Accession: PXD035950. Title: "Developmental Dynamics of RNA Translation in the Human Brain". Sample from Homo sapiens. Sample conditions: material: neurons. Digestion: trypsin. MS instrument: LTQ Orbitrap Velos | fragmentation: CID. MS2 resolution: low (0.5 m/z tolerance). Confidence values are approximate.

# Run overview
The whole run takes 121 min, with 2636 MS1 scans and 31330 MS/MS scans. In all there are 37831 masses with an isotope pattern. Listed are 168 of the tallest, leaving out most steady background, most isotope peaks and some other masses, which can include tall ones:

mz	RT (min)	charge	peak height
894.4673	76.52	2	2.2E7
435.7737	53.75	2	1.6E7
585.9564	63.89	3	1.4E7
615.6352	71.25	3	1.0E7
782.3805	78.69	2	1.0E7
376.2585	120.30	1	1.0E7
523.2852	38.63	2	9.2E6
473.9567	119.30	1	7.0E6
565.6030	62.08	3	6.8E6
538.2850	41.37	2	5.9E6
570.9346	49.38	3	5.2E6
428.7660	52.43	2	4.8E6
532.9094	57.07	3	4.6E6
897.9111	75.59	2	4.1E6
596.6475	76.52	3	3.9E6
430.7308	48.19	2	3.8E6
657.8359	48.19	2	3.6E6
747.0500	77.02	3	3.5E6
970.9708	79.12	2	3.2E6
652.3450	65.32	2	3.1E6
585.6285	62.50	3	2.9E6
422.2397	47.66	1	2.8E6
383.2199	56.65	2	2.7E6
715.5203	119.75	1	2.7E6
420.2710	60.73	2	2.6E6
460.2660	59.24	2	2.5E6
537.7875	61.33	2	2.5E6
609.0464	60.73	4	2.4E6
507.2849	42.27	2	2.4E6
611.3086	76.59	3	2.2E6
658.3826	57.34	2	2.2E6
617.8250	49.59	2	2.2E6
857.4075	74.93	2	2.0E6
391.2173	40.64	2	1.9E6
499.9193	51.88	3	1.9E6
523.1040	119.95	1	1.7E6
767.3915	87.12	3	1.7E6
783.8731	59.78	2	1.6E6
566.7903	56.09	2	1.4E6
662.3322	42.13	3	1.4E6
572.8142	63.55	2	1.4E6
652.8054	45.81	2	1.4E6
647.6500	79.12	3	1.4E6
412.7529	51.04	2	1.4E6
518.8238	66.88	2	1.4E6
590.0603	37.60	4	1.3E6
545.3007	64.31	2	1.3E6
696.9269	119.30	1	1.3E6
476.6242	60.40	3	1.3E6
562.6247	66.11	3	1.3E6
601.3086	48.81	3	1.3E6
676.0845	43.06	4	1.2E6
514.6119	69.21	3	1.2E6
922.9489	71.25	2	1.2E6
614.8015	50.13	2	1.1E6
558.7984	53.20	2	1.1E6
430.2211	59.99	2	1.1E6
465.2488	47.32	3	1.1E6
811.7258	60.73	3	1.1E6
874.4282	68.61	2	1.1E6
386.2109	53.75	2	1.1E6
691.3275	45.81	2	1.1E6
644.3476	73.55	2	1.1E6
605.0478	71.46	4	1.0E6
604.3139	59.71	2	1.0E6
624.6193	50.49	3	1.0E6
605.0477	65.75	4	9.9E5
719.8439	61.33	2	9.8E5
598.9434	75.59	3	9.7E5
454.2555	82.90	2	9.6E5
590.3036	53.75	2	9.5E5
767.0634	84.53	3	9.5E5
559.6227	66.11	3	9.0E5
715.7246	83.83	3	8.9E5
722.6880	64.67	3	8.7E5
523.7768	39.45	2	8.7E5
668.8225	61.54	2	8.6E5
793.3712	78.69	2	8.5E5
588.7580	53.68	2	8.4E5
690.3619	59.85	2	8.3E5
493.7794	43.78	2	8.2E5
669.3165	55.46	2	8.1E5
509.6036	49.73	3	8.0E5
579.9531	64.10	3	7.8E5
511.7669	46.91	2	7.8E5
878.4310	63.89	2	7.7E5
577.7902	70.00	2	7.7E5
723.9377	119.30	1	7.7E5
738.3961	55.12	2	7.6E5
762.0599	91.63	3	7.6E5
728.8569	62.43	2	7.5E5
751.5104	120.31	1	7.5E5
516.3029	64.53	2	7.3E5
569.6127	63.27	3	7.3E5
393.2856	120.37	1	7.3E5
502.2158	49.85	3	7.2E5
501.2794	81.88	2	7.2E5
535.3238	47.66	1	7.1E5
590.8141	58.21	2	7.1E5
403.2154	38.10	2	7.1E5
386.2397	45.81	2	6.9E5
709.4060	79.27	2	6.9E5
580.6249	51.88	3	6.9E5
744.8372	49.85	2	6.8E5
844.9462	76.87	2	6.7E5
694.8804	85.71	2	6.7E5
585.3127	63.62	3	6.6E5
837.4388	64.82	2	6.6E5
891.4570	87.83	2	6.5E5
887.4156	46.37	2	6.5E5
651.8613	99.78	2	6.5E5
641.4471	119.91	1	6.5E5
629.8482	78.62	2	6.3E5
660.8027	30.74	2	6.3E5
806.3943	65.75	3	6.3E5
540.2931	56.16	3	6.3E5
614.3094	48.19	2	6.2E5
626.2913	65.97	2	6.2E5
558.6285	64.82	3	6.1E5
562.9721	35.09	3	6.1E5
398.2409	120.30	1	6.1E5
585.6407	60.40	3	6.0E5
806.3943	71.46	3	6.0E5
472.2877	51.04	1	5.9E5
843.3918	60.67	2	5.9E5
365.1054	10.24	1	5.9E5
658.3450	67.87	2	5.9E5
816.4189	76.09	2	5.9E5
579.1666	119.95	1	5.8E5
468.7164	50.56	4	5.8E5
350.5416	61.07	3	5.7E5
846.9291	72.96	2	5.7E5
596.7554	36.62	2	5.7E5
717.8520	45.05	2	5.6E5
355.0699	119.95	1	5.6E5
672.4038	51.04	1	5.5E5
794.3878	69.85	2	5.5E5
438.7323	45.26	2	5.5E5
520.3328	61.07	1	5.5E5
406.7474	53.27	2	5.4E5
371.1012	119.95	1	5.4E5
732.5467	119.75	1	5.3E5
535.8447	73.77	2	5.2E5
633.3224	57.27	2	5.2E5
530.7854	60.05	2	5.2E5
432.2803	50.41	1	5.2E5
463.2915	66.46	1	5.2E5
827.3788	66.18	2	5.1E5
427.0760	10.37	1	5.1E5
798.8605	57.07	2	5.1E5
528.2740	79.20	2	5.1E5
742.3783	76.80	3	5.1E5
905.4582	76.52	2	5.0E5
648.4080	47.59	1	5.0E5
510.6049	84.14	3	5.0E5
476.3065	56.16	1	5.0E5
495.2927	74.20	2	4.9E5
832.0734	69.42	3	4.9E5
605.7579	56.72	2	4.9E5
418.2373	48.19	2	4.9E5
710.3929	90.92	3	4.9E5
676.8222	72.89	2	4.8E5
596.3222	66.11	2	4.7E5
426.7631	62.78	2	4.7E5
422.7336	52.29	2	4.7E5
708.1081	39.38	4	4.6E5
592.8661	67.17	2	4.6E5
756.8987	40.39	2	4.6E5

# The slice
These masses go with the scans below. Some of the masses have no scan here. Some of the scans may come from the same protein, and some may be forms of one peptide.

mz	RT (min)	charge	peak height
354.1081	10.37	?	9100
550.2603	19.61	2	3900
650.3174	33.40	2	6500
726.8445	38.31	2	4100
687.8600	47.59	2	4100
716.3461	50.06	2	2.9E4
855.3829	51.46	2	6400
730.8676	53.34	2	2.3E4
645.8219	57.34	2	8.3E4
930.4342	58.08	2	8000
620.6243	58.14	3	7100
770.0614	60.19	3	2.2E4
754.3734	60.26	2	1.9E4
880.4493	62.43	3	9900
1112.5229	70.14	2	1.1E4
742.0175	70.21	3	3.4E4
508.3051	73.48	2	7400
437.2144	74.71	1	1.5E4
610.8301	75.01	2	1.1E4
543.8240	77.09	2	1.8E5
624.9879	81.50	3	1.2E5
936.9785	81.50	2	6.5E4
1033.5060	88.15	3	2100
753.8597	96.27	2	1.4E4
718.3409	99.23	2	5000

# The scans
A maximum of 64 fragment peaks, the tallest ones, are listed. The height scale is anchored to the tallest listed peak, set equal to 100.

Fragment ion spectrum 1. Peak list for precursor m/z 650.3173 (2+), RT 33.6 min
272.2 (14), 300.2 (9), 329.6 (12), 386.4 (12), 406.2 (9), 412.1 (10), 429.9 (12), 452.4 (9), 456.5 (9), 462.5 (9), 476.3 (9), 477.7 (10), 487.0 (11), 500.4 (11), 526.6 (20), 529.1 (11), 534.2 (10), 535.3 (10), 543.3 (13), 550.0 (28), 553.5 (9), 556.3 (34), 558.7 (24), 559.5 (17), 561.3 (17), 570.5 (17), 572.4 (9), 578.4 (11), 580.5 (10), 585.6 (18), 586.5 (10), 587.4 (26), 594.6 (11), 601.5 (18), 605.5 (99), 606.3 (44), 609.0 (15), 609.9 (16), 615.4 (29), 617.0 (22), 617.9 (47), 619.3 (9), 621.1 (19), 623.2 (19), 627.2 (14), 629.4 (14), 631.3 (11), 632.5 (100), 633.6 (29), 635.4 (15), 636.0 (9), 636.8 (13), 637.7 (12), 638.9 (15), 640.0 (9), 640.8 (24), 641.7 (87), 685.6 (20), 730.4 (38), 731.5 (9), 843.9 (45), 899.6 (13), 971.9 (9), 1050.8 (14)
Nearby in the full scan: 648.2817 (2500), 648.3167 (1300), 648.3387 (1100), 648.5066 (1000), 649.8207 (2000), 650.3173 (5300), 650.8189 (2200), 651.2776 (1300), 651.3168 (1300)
Hits:
1. LSGAQIDDNNPR: high, 99%
Source protein: Isoform LCRMP-1 of Dihydropyrimidinase-related protein 1 (CRMP1, Q14194-2) (or a close relative)
Ions assigned: 272.2 y2, 386.4 y3, 500.4 y4, 615.4 y5, 730.4 y6, 570.5 b6, 685.6 b7, 553.5 b6-NH3, 641.7 precursor-H2O++, 731.5 y6 13C

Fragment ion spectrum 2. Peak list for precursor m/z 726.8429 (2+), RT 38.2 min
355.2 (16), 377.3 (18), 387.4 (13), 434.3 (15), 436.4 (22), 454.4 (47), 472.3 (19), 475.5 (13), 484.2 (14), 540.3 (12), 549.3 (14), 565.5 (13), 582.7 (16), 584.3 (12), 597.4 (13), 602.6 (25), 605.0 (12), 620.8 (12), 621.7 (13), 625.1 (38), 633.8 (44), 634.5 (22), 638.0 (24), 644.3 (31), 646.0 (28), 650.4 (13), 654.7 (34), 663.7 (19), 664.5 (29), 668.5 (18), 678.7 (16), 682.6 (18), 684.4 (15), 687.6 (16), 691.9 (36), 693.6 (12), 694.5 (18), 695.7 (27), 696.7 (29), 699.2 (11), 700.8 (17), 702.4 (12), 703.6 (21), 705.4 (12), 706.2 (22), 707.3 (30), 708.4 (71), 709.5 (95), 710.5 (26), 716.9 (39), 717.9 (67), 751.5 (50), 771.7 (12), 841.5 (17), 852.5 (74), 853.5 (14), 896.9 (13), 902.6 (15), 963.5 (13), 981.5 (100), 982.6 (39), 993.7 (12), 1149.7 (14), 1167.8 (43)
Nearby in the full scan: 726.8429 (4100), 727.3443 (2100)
Hits:
1. SVVSVETSDDGTTR: high, 99%
Source protein: Catenin delta-1 (CTNND1, O60716)
Ions assigned: 377.3 y3, 434.3 y4, 549.3 y5, 664.5 y6, 751.5 y7, 852.5 y8, 981.5 y9, 1167.8 y11, 472.3 b5, 702.4 b7, 454.4 b5-H2O, 684.4 b7-H2O, 1149.7 y11-H2O or a12, 717.9 precursor-H2O++, 853.5 y8 13C, 982.6 y9 13C

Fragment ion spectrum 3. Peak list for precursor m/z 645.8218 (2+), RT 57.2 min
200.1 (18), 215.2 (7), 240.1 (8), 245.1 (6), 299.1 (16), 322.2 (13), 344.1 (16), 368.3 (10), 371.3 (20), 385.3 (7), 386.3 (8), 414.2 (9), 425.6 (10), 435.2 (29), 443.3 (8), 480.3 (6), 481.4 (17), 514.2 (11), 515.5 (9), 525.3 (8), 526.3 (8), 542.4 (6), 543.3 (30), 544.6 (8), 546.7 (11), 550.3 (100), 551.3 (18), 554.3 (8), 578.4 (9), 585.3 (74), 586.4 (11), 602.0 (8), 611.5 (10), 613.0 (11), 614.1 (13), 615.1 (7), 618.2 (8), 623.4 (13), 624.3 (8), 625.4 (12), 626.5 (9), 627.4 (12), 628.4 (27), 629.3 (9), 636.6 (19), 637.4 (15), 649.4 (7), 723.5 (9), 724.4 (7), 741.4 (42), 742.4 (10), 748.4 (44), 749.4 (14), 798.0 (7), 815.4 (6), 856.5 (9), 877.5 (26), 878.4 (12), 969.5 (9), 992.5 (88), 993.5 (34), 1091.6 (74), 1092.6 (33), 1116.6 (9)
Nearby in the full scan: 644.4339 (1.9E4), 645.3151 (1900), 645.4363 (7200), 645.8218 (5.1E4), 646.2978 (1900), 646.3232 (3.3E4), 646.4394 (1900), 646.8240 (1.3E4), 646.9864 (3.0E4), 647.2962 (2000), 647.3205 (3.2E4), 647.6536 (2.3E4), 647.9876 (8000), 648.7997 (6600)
Hits:
1. AQVDEVVDIM(+15.99)R: high, 99%
Source protein: Vesicle-associated membrane protein 2 (VAMP2, P63027)
Ions assigned: 322.2 y2, 435.2 y3, 550.3 y4, 649.4 y5, 748.4 y6, 877.5 y7, 992.5 y8, 1091.6 y9, 200.1 b2, 299.1 b3, 414.2 b4, 543.3 b5, 741.4 b7, 856.5 b8, 969.5 b9, 1116.6 b10, 525.3 b5-H2O, 526.3 b5-NH3, 386.3 a4, 551.3 y4 13C, 742.4 b7 13C, 749.4 y6 13C, 878.4 y7 13C, 993.5 y8 13C, 1092.6 y9 13C

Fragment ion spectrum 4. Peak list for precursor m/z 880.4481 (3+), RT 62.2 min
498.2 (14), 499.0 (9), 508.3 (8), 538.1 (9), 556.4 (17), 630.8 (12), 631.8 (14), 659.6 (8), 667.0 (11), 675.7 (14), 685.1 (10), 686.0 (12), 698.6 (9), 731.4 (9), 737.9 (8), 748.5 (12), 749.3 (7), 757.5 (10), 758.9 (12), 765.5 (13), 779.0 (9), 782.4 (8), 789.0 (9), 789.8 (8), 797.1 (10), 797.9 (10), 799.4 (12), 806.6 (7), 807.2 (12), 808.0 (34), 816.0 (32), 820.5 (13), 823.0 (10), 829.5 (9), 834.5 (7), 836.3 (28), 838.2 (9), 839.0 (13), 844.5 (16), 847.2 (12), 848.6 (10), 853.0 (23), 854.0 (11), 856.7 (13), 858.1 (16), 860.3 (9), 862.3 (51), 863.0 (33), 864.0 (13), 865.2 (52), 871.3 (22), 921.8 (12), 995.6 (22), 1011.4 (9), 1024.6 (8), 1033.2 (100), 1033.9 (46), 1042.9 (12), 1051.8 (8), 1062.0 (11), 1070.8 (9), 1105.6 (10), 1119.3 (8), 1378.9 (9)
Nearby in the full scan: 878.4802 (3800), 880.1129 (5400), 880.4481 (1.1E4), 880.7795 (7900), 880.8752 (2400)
Hits:
1. SATAATAPPAAPAGEGGPPAPPPNLTSNR via the M+1 peak: medium, 80%
2. something unlisted: very low, 20%
Source protein: Vesicle-associated membrane protein 2 (VAMP2, P63027), if the peptide is right
Ions assigned: 995.6 y9, 659.6 y13++, 816.0 y17++, 865.2 y18++, 1033.2 y22++, 1119.3 y24++, 871.3 b21++

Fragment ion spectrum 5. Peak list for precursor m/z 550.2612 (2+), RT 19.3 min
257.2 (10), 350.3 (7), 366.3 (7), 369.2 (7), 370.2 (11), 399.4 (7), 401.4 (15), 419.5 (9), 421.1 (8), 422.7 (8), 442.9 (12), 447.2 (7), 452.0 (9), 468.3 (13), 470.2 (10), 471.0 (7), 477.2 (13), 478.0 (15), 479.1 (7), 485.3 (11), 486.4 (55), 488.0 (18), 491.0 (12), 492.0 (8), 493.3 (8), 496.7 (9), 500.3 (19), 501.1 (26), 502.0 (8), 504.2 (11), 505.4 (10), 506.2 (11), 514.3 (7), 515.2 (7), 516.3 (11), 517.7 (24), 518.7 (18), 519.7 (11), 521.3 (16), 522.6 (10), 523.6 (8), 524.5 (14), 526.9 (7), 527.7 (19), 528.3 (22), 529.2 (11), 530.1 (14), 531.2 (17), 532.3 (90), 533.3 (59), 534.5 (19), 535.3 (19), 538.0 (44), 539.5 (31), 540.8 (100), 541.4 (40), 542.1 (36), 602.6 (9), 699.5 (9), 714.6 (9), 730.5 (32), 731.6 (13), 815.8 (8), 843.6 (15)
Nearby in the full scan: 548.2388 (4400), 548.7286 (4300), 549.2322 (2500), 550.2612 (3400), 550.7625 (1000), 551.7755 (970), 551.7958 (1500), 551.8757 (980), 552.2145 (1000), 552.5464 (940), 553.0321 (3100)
Against scan 1, the neutral mass is about 200.11 Da lighter. The peaks in common include scan 1's y4 and y6. Moved by the same mass: scan 1's b6 to 370.2 (b4 here), b7 to 485.3 (b5 here).
Hits:
1. GAQIDDNNPR: high, 99%
Source protein: Isoform LCRMP-1 of Dihydropyrimidinase-related protein 1 (CRMP1, Q14194-2) (or a close relative)
Ions assigned: 500.3 y4, 730.5 y6, 843.6 y7, 422.7 y7++, 486.4 y8++, 257.2 b3, 370.2 b4, 485.3 b5, 714.6 b7, 369.2 y3-NH3, 540.8 precursor-H2O++, 731.6 y6 13C

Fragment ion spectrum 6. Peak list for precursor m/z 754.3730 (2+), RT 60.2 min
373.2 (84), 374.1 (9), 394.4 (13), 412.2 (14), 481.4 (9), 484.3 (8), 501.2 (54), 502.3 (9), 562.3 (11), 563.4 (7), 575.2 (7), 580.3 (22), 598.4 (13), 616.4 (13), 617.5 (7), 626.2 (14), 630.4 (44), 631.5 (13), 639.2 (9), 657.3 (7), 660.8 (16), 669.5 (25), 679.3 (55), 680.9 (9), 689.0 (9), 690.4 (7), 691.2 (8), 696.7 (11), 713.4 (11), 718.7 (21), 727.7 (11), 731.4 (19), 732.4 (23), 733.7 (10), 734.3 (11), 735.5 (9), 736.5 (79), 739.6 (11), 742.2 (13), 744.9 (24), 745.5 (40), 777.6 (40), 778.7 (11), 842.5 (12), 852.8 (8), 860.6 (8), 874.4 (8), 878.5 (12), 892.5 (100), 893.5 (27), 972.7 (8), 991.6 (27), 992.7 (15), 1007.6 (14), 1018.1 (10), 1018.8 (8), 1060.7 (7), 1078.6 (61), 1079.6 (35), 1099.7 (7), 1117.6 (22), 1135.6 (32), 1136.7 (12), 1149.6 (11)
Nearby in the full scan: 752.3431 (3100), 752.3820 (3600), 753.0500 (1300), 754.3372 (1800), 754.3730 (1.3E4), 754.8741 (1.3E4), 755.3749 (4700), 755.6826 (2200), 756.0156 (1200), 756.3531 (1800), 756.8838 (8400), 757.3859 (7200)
Hits:
1. GISTASVDFEQPTR: high, 99%
Source protein: RNA-binding protein 10 (RBM10, P98175)
Ions assigned: 373.2 y3, 501.2 y4, 630.4 y5, 777.6 y6, 892.5 y7, 991.6 y8, 1078.6 y9, 1149.6 y10, 575.2 y10++, 669.5 y12++, 616.4 b7, 731.4 b8, 878.5 b9, 1007.6 b10, 1135.6 b11, 484.3 y4-NH3, 874.4 y7-H2O, 1060.7 y9-H2O, 598.4 b7-H2O, 713.4 b8-H2O, 860.6 b9-H2O, 1117.6 b11-H2O, 745.5 precursor-H2O++, 374.1 y3 13C, 502.3 y4 13C, 617.5 b7 13C, 631.5 y5 13C, 778.7 y6 13C, 893.5 y7 13C, 992.7 y8 13C, 1079.6 y9 13C, 1136.7 b11 13C

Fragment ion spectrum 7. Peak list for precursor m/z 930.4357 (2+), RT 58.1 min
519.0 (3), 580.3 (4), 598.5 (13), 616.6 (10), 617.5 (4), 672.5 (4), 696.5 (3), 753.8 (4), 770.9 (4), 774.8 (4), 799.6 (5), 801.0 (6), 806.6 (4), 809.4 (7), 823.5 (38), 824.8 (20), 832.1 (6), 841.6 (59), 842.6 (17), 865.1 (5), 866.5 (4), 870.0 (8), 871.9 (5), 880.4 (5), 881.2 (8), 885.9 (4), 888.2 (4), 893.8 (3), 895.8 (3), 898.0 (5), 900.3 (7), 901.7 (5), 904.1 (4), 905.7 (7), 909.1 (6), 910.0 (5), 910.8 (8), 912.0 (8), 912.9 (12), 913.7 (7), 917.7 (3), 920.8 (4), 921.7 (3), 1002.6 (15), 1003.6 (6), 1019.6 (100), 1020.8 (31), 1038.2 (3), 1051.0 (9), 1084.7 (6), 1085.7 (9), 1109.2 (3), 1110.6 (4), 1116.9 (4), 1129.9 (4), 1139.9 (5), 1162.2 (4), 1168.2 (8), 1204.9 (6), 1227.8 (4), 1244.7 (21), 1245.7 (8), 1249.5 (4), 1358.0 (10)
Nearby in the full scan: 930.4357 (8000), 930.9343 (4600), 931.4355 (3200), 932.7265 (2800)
Hits:
1. ENMKLPQPPEGQTYNN: fairly high, 90%
Source protein: Ubiquitin-conjugating enzyme E2 variant 2 (UBE2V2, Q15819)
Ions assigned: 1019.6 y9, 1244.7 y11, 616.6 b5, 841.6 b7, 1002.6 y9-NH3, 598.5 b5-H2O, 823.5 b7-H2O, 617.5 b5 13C, 842.6 b7 13C, 1003.6 y9-NH3 13C, 1245.7 y11 13C

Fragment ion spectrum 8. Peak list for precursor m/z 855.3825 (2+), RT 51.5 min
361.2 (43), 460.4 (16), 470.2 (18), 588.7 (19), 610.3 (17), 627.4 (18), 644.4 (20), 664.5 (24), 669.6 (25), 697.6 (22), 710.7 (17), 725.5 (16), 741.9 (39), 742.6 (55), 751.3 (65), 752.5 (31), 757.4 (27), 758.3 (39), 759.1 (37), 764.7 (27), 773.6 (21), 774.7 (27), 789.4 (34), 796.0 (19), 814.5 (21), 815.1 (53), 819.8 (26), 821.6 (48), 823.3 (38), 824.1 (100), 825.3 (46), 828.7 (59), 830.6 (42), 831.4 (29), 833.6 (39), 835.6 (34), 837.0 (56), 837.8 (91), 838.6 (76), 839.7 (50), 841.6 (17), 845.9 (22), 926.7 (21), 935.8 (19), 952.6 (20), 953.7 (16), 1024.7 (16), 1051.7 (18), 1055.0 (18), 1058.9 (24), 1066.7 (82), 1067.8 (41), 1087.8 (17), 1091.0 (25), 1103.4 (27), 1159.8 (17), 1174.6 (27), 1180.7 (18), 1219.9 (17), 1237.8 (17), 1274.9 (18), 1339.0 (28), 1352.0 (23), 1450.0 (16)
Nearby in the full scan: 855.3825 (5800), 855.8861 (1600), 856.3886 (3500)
Hits:
1. INMN(+0.98)GINNSSGM(+15.99)VDAR: medium, 80%
2. INMNGIN(+0.98)NSSGM(+15.99)VDAR: very low, 10%
The site of the modification is ambiguous.
Source protein: Ubiquitin-conjugating enzyme E2 variant 2 (UBE2V2, Q15819)
Ions assigned for the leading candidate: 361.2 y3, 460.4 y4, 664.5 y6, 751.3 y7, 952.6 y9, 1066.7 y10, 741.9 y14++, 644.4 b6, 758.3 b7, 1103.4 b11, 627.4 b6-NH3, 1067.8 y10 13C

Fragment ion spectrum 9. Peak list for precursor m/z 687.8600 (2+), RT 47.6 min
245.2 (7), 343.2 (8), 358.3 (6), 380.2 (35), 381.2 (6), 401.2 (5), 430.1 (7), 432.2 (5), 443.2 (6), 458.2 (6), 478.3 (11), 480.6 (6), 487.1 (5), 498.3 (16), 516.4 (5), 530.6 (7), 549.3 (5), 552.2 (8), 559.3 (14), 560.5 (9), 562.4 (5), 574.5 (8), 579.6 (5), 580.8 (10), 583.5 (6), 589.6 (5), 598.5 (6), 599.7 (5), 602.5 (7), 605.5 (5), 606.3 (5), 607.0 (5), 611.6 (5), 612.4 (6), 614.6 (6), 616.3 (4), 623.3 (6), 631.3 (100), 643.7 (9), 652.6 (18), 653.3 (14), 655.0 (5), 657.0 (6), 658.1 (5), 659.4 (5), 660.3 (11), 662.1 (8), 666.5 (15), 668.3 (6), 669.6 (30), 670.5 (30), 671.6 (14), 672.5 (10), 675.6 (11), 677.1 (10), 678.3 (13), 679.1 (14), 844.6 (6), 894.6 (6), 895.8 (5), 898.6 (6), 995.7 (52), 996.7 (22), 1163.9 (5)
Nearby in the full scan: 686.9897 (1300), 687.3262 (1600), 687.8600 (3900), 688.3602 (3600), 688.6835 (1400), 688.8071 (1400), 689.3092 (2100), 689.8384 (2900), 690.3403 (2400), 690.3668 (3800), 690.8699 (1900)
Hits:
1. GGPPAPPPNLTSNR: high, 99%
Source protein: Vesicle-associated membrane protein 2 (VAMP2, P63027)
Ions assigned: 995.7 y9, 498.3 y9++, 1163.9 y11, 631.3 y12++, 380.2 b5, 574.5 b7, 358.3 y3-H2O, 679.1 precursor-H2O++, 381.2 b5 13C, 996.7 y9 13C

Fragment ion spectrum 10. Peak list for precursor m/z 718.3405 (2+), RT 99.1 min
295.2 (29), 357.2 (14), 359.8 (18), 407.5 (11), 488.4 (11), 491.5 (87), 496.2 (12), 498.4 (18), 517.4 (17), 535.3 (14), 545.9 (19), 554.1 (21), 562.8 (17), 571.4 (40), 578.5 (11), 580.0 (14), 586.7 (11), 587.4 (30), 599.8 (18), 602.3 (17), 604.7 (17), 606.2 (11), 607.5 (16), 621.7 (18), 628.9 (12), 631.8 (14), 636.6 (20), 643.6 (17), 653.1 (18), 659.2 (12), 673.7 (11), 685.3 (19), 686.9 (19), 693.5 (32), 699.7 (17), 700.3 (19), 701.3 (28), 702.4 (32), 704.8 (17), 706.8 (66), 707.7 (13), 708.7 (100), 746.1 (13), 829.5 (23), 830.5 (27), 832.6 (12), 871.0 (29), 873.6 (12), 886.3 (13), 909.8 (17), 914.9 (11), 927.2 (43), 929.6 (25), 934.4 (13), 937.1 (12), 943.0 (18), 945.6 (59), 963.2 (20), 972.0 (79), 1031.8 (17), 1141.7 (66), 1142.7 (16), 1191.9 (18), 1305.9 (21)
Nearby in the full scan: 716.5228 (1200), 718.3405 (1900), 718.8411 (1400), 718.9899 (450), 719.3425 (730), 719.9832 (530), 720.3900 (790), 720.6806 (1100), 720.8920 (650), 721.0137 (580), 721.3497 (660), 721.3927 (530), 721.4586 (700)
Hits:
1. AWNTEDDLPVYL: medium, 70%
2. something unlisted: very low, 30%
Source protein: Isoform LCRMP-1 of Dihydropyrimidinase-related protein 1 (CRMP1, Q14194-2), if the peptide is right
Ions assigned: 295.2 y2, 491.5 y4, 604.7 y5, 602.3 b5, 945.6 b8, 1141.7 b10, 700.3 b6-NH3, 1142.7 b10 13C

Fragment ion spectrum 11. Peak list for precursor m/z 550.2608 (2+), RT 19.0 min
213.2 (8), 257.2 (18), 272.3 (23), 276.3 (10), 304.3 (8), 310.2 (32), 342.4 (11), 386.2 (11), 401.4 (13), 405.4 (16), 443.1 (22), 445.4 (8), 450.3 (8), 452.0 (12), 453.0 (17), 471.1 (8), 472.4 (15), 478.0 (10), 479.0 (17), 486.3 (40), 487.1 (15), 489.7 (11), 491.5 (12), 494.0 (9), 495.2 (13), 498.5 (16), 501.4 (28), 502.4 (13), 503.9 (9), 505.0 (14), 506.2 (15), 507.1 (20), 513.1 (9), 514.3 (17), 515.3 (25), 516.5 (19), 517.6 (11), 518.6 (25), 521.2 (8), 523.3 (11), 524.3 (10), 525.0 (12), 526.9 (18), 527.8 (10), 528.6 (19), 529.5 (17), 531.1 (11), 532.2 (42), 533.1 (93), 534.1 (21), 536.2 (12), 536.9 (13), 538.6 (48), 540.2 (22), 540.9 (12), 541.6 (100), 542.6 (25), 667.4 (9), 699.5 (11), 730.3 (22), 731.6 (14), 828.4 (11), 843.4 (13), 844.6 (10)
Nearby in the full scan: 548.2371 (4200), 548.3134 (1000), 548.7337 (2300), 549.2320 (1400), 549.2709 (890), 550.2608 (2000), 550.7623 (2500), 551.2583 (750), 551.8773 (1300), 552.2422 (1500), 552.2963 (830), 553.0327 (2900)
The same precursor as scan 5 and at about the same time. The peaks in common include that scan's b3, y6, y7 and y8++.
Hits:
1. GAQIDDNNPR: high, 98%
Source protein: Isoform LCRMP-1 of Dihydropyrimidinase-related protein 1 (CRMP1, Q14194-2) (or a close relative)
Ions assigned: 272.3 y2, 386.2 y3, 730.3 y6, 843.4 y7, 486.3 y8++, 257.2 b3, 828.4 b8, 541.6 precursor-H2O++

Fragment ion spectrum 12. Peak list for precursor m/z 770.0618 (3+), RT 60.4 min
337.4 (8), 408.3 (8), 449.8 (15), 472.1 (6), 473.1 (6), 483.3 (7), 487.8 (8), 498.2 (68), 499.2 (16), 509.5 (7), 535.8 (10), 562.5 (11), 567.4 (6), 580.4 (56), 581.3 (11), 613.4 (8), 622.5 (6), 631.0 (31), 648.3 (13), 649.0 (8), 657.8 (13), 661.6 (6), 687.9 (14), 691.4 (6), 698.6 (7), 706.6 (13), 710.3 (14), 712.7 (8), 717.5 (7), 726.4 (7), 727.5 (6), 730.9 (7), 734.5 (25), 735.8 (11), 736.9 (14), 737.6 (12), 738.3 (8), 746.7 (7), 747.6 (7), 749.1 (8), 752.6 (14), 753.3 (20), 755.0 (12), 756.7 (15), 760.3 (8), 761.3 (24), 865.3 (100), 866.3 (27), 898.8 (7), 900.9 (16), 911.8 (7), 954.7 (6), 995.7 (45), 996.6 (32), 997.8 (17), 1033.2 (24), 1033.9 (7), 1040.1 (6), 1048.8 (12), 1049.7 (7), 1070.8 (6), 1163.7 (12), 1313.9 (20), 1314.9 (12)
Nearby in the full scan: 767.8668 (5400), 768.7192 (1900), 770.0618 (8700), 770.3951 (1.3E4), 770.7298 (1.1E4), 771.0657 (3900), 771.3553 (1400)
Against scan 9, the neutral mass is about 933.46 Da heavier. Recurring here: that scan's y9, y9++, y11 and y12++. Shifted by that mass: that scan's b5 to 1313.9 (b16 here).
Hits:
1. ATAPPAAPAGEGGPPAPPPNLTSNR: fairly high, 90%
Source protein: Vesicle-associated membrane protein 2 (VAMP2, P63027)
Ions assigned: 898.8 y8, 449.8 y8++, 995.7 y9, 498.2 y9++, 1163.7 y11, 631.0 y12++, 687.9 y14++, 752.6 y15++, 865.3 y18++, 900.9 y19++, 1033.2 y22++, 509.5 b6, 580.4 b7, 1313.9 b16, 562.5 b7-H2O, 1048.8 b13 or y10-H2O, 581.3 b7 13C, 996.6 y9 13C, 1314.9 b16 13C

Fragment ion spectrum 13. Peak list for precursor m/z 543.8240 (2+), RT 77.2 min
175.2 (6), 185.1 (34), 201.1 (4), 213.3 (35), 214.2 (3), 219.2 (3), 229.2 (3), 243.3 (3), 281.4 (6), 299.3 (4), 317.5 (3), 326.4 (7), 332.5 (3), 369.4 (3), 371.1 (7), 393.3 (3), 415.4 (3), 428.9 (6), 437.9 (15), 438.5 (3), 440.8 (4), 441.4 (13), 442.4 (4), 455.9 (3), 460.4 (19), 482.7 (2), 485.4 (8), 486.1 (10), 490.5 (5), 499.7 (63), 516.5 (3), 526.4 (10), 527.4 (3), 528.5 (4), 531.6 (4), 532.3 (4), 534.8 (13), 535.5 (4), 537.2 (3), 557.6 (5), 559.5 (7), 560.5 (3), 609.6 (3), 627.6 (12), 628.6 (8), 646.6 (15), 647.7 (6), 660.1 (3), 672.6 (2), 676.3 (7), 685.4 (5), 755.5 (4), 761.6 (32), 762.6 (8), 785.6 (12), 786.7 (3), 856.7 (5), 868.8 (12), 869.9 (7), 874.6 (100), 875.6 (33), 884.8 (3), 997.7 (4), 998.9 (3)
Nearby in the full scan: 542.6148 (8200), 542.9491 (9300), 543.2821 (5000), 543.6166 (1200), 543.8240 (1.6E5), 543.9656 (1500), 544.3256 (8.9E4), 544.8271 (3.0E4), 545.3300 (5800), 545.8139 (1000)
Hits:
1. LVLDSVKLEA: high, 99%
Source protein: Tubulin-specific chaperone A (TBCA, O75347)
Ions assigned: 219.2 y2, 460.4 y4, 559.5 y5, 646.6 y6, 761.6 y7, 874.6 y8, 437.9 y8++, 213.3 b2, 326.4 b3, 441.4 b4, 528.5 b5, 627.6 b6, 755.5 b7, 868.8 b8, 997.7 b9, 499.7 b9++, 856.7 y8-H2O, 609.6 b6-H2O, 185.1 a2, 534.8 precursor-H2O++, 560.5 y5 13C, 647.7 y6 13C, 762.6 y7 13C, 869.9 b8 13C, 875.6 y8 13C, 998.9 b9 13C

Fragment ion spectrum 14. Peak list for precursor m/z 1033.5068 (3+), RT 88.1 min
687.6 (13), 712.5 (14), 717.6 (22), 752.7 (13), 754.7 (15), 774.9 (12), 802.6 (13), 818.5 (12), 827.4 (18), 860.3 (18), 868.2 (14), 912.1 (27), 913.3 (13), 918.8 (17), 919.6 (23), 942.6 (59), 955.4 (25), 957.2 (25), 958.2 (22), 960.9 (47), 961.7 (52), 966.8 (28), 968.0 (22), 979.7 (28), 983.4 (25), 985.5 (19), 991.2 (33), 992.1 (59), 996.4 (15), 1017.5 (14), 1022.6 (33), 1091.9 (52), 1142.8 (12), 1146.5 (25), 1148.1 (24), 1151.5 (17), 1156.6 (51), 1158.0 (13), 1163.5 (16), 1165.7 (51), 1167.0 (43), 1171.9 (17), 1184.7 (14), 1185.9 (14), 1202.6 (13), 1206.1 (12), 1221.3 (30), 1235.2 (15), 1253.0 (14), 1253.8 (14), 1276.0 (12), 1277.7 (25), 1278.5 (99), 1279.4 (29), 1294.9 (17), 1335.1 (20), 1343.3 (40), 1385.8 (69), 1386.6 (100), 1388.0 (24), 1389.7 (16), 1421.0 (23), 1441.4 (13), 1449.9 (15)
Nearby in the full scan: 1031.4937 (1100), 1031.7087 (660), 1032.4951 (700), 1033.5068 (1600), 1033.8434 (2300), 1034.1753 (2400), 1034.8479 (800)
Hits:
1. ISQSEDEESIVGDGETKEPFLLVQYSAK: fairly high, 90%
Source protein: Stannin (SNN, O75324)
Ions assigned: 1165.7 y10, 1294.9 y11, 991.2 y18++, 1385.8 y25++, 1449.9 y26++, 1389.7 b13, 1202.6 b22++, 1277.7 y23++ or y11-NH3

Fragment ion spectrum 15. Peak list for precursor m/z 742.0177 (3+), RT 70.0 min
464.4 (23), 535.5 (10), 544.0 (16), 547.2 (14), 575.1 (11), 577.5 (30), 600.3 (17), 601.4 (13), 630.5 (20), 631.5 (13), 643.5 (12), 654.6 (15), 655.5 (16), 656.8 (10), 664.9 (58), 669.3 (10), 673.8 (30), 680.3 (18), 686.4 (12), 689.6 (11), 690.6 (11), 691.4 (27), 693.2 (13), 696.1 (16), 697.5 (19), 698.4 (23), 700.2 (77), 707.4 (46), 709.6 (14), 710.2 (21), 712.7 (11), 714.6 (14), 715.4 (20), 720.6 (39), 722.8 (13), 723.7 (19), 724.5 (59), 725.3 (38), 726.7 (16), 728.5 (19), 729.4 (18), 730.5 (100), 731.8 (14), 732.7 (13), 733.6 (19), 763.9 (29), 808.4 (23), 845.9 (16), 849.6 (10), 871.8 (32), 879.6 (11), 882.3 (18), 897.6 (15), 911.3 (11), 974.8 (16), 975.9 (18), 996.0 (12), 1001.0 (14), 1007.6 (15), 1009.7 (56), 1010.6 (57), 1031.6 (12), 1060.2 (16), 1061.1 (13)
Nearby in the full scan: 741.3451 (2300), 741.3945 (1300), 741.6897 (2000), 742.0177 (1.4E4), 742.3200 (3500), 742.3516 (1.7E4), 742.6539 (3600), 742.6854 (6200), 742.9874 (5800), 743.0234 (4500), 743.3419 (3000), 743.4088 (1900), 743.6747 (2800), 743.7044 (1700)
Hits:
1. LSELDDRADALQAGASQFETS: fairly high, 85%
2. something unlisted: very low, 15%
Source protein: Vesicle-associated membrane protein 2 (VAMP2, P63027) (or a close relative)
Ions assigned: 698.4 y6, 897.6 y9, 544.0 b10++, 600.3 b11++, 700.2 b13++, 728.5 b14++, 763.9 b15++, 871.8 b17++, 1009.7 b19++, 1060.2 b20++

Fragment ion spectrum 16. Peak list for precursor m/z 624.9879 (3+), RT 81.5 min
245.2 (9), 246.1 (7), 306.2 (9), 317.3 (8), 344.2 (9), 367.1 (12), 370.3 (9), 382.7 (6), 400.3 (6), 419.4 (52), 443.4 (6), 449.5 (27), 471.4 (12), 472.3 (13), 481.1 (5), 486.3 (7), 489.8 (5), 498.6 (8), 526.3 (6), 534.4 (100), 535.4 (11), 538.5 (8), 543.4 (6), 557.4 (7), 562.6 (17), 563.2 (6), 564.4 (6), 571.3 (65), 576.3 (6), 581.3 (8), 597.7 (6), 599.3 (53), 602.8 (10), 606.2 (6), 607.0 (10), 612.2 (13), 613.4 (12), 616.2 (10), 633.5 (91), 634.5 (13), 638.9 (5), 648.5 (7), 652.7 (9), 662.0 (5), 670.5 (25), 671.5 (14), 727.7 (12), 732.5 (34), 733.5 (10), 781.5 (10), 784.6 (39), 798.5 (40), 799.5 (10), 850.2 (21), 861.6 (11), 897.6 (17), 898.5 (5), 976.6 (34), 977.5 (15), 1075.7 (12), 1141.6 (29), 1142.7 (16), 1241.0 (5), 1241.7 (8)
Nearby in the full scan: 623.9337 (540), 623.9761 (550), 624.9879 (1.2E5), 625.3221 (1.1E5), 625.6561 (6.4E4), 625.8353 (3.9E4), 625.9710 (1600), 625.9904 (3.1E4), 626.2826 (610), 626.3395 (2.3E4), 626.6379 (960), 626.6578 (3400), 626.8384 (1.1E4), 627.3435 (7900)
Hits:
1. LQQTQAQVDEVVDIMR: high, 99%
Source protein: Vesicle-associated membrane protein 2 (VAMP2, P63027)
Ions assigned: 306.2 y2, 419.4 y3, 534.4 y4, 633.5 y5, 317.3 y5++, 732.5 y6, 861.6 y7, 976.6 y8, 1075.7 y9, 538.5 y9++, 602.8 y10++, 370.3 b3, 471.4 b4, 599.3 b5, 670.5 b6, 798.5 b7, 897.6 b8, 449.5 b8++, 1141.6 b10, 571.3 b10++, 784.6 b14++, 850.2 b15++, 581.3 b5-H2O, 781.5 b7-NH3, 562.6 b10-H2O++, 443.4 a4, 535.4 y4 13C, 634.5 y5 13C, 671.5 b6 13C, 733.5 y6 13C, 799.5 b7 13C, 898.5 b8 13C, 977.5 y8 13C, 1142.7 b10 13C

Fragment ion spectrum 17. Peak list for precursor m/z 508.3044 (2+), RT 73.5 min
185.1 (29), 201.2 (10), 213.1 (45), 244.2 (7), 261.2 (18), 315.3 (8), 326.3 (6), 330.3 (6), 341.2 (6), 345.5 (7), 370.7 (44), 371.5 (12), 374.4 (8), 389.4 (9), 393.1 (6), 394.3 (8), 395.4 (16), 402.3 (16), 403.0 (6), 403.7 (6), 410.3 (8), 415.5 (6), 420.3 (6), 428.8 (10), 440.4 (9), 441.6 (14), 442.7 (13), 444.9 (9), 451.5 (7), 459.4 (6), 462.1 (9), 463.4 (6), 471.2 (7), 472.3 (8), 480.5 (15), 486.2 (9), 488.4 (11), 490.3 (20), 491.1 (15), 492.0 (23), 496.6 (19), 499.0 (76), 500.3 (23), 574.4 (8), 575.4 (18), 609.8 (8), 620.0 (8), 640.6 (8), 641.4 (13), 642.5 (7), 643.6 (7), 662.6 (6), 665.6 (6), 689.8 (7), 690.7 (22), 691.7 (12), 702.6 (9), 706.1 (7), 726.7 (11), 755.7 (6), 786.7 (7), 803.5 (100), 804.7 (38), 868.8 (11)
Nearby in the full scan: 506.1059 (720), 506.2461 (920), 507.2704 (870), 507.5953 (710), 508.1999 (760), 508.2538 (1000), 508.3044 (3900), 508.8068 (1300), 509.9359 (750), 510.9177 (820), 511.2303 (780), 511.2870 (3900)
Compared with scan 13, this peptide measures about 71.04 Da lighter. The peaks in common include that scan's b2, b3, b4, b7 and b8. Shifted by that mass: scan 13's y4 to 389.4 (y3 here), y5 to 488.4 (y4 here), y6 to 575.4 (y5 here), y7 to 690.7 (y6 here), y8 to 803.5 (y7 here).
Hits:
1. LVLDSVKLE: high, 99%
Source protein: Tubulin-specific chaperone A (TBCA, O75347)
Ions assigned: 261.2 y2, 389.4 y3, 488.4 y4, 575.4 y5, 690.7 y6, 803.5 y7, 402.3 y7++, 213.1 b2, 326.3 b3, 441.6 b4, 755.7 b7, 868.8 b8, 185.1 a2, 499.0 precursor-H2O++, 691.7 y6 13C, 804.7 y7 13C

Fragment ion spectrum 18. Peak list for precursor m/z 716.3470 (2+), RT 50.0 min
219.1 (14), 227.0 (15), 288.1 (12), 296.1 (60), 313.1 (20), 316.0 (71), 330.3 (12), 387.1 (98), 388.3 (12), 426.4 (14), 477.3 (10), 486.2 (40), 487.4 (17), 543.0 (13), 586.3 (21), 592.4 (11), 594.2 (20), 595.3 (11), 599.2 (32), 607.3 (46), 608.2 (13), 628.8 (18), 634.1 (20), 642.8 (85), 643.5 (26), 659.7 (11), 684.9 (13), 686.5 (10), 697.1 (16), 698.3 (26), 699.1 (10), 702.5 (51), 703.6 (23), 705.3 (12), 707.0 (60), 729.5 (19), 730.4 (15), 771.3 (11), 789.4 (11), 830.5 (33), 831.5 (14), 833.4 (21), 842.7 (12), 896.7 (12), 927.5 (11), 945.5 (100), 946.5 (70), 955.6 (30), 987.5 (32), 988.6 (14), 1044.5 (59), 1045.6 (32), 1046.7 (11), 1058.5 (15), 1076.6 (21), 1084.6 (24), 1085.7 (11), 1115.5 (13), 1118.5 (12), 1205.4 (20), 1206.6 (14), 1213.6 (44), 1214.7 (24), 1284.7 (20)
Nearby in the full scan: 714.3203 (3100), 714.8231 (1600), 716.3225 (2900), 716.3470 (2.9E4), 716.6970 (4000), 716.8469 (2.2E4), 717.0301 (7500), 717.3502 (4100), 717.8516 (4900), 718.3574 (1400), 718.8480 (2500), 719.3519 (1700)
Hits:
1. ILENEKDLEEAE: high, 99%
Source protein: Tubulin-specific chaperone A (TBCA, O75347)
Ions assigned: 219.1 y2, 477.3 y4, 705.3 y6, 833.4 y7, 1076.6 y9, 1205.4 y10, 659.7 y11++, 599.2 b5, 955.6 b8, 1084.6 b9, 543.0 b9++, 1213.6 b10, 607.3 b10++, 1284.7 b11, 642.8 b11++, 1058.5 y9-H2O, 927.5 a8, 707.0 precursor-H2O++, 1085.7 b9 13C, 1206.6 y10 13C, 1214.7 b10 13C

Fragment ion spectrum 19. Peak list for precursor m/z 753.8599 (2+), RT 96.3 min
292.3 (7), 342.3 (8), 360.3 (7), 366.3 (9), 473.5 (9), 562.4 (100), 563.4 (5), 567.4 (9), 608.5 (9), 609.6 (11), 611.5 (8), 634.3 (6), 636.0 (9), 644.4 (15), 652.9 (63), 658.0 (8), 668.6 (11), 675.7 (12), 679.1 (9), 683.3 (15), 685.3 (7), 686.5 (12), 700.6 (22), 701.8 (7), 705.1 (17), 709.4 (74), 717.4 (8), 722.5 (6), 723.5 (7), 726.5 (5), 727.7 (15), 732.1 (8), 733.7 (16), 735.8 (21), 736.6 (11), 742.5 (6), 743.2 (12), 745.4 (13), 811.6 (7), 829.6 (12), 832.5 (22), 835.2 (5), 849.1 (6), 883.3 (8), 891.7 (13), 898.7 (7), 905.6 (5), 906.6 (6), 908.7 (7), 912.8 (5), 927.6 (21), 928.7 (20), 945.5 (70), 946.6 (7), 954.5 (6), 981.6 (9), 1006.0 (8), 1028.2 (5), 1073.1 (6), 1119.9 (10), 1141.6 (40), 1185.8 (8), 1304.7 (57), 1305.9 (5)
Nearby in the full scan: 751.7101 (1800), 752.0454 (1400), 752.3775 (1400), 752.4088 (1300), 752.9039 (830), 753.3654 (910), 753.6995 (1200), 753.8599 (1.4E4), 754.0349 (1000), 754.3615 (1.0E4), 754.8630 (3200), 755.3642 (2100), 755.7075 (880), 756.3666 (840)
Hits:
1. AWNTEDDLPVYLA: high, 99%
Source protein: Isoform LCRMP-1 of Dihydropyrimidinase-related protein 1 (CRMP1, Q14194-2)
Ions assigned: 366.3 y3, 562.4 y5, 905.6 y8, 717.4 b6, 832.5 b7, 945.5 b8, 1141.6 b10, 1304.7 b11, 927.6 b8-H2O, 563.4 y5 13C, 946.6 b8 13C, 1305.9 b11 13C

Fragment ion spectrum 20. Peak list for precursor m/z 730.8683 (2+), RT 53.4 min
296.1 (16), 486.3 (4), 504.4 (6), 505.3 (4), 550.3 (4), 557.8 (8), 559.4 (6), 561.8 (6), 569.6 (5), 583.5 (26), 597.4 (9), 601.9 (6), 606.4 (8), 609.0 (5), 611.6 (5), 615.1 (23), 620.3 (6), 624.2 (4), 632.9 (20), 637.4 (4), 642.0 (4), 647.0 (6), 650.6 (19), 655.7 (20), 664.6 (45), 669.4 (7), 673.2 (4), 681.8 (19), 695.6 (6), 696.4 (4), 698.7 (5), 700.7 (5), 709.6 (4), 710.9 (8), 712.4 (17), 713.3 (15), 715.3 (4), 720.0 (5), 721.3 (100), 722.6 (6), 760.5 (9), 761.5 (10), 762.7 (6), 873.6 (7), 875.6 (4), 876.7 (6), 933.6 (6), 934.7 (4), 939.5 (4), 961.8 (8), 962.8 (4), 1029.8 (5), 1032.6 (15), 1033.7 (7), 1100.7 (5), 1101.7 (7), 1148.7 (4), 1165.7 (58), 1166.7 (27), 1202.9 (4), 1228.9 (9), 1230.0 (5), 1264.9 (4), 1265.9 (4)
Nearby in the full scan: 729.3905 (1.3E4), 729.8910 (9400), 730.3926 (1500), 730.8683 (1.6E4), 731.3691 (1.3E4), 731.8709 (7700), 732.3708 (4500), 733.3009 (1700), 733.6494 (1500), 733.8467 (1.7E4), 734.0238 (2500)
Hits:
1. VPVPEDKYTAQVD: high, 99%
Source protein: ATP synthase peripheral stalk subunit d, mitochondrial (ATP5PD, O75947)
Ions assigned: 939.5 y8, 1165.7 y10, 583.5 y10++, 1264.9 y11, 632.9 y11++, 681.8 y12++, 296.1 b3, 637.4 b6, 1029.8 b9, 1100.7 b10, 1228.9 b11, 615.1 b11++, 664.6 b12++, 1148.7 y10-NH3, 504.4 b5-H2O, 1166.7 y10 13C, 1230.0 b11 13C, 1265.9 y11 13C

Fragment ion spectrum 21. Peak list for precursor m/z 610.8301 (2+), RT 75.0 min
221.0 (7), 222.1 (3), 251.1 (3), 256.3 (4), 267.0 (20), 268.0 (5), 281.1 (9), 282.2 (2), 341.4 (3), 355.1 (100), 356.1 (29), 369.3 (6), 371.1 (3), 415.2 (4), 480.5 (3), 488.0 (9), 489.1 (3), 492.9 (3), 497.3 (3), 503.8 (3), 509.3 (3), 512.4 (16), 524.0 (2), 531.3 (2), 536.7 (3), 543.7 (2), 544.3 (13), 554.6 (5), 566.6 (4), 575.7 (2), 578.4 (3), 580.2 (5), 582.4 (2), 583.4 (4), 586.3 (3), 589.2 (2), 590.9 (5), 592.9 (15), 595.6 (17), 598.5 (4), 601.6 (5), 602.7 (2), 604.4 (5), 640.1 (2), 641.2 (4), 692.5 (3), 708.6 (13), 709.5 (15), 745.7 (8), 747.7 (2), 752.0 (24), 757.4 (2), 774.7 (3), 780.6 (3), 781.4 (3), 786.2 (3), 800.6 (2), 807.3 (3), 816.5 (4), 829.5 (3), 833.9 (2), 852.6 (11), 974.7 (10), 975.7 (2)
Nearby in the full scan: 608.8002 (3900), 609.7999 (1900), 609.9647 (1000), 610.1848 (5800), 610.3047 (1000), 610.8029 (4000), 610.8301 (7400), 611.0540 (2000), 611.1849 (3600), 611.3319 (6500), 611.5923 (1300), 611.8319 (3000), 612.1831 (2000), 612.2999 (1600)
Hits:
1. LAALPENPPAID: fairly high, 85%
2. something unlisted: very low, 15%
Source protein: ATP synthase peripheral stalk subunit d, mitochondrial (ATP5PD, O75947)
Ions assigned: 512.4 y5, 852.6 y8, 256.3 b3, 369.3 b4, 595.6 b6, 709.5 b7, 974.7 b10, 692.5 b7-NH3, 341.4 a4, 975.7 b10 13C

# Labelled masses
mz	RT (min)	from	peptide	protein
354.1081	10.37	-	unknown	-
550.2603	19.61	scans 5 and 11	GAQIDDNNPR	CRMP1 (or a close relative)
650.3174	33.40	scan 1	LSGAQIDDNNPR	CRMP1 (or a close relative)
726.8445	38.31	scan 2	SVVSVETSDDGTTR	CTNND1
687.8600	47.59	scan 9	GGPPAPPPNLTSNR	VAMP2
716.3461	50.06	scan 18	ILENEKDLEEAE	TBCA
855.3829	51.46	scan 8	INMN(+0.98)GINNSSGM(+15.99)VDAR (site uncertain)	UBE2V2
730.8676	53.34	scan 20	VPVPEDKYTAQVD	ATP5PD
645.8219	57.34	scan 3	AQVDEVVDIM(+15.99)R	VAMP2
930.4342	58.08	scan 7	ENMKLPQPPEGQTYNN	UBE2V2
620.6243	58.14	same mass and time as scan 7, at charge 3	ENMKLPQPPEGQTYNN	UBE2V2
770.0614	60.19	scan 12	ATAPPAAPAGEGGPPAPPPNLTSNR	VAMP2
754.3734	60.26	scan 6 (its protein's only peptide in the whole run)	GISTASVDFEQPTR	RBM10 (rests on one peptide)
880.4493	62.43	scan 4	SATAATAPPAAPAGEGGPPAPPPNLTSNR via the M+1 peak (uncertain)	VAMP2, if the peptide is right
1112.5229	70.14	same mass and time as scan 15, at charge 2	LSELDDRADALQAGASQFETS	VAMP2 (or a close relative)
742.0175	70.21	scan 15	LSELDDRADALQAGASQFETS	VAMP2 (or a close relative)
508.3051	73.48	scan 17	LVLDSVKLE	TBCA
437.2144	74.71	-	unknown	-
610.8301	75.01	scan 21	LAALPENPPAID	ATP5PD
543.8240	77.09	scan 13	LVLDSVKLEA	TBCA
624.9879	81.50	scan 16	LQQTQAQVDEVVDIMR	VAMP2
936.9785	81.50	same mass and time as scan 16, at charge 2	LQQTQAQVDEVVDIMR	VAMP2
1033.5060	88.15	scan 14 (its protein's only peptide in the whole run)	ISQSEDEESIVGDGETKEPFLLVQYSAK	SNN (rests on one peptide)
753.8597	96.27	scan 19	AWNTEDDLPVYLA	CRMP1
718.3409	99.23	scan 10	AWNTEDDLPVYL (uncertain)	CRMP1, if the peptide is right

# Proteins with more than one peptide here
- Scans 1, 5, 11 and 19: 3 peptides of Isoform LCRMP-1 of Dihydropyrimidinase-related protein 1 (CRMP1, Q14194-2). These scans cover residues 7-19 and 655-666 of its 686 residues. 2 of the peptides could also come from a close relative. Scan 10 may belong here too.
- Scans 3, 9, 12, 15 and 16: 5 peptides of Vesicle-associated membrane protein 2 (VAMP2, P63027). These scans cover residues 6-30, 32-47 and 60-80 of its 116 residues. 1 of the peptides could also come from a close relative. Scan 4 may belong here too.
- Scans 7 and 8: 2 peptides of Ubiquitin-conjugating enzyme E2 variant 2 (UBE2V2, Q15819). These scans cover residues 86-101 and 130-145 of its 145 residues.
- Scans 13, 17 and 18: 3 peptides of Tubulin-specific chaperone A (TBCA, O75347). These scans cover residues 81-92 and 99-108 of its 108 residues.
- Scans 20 and 21: 2 peptides of ATP synthase peripheral stalk subunit d, mitochondrial (ATP5PD, O75947). These scans cover residues 42-53 and 79-91 of its 161 residues.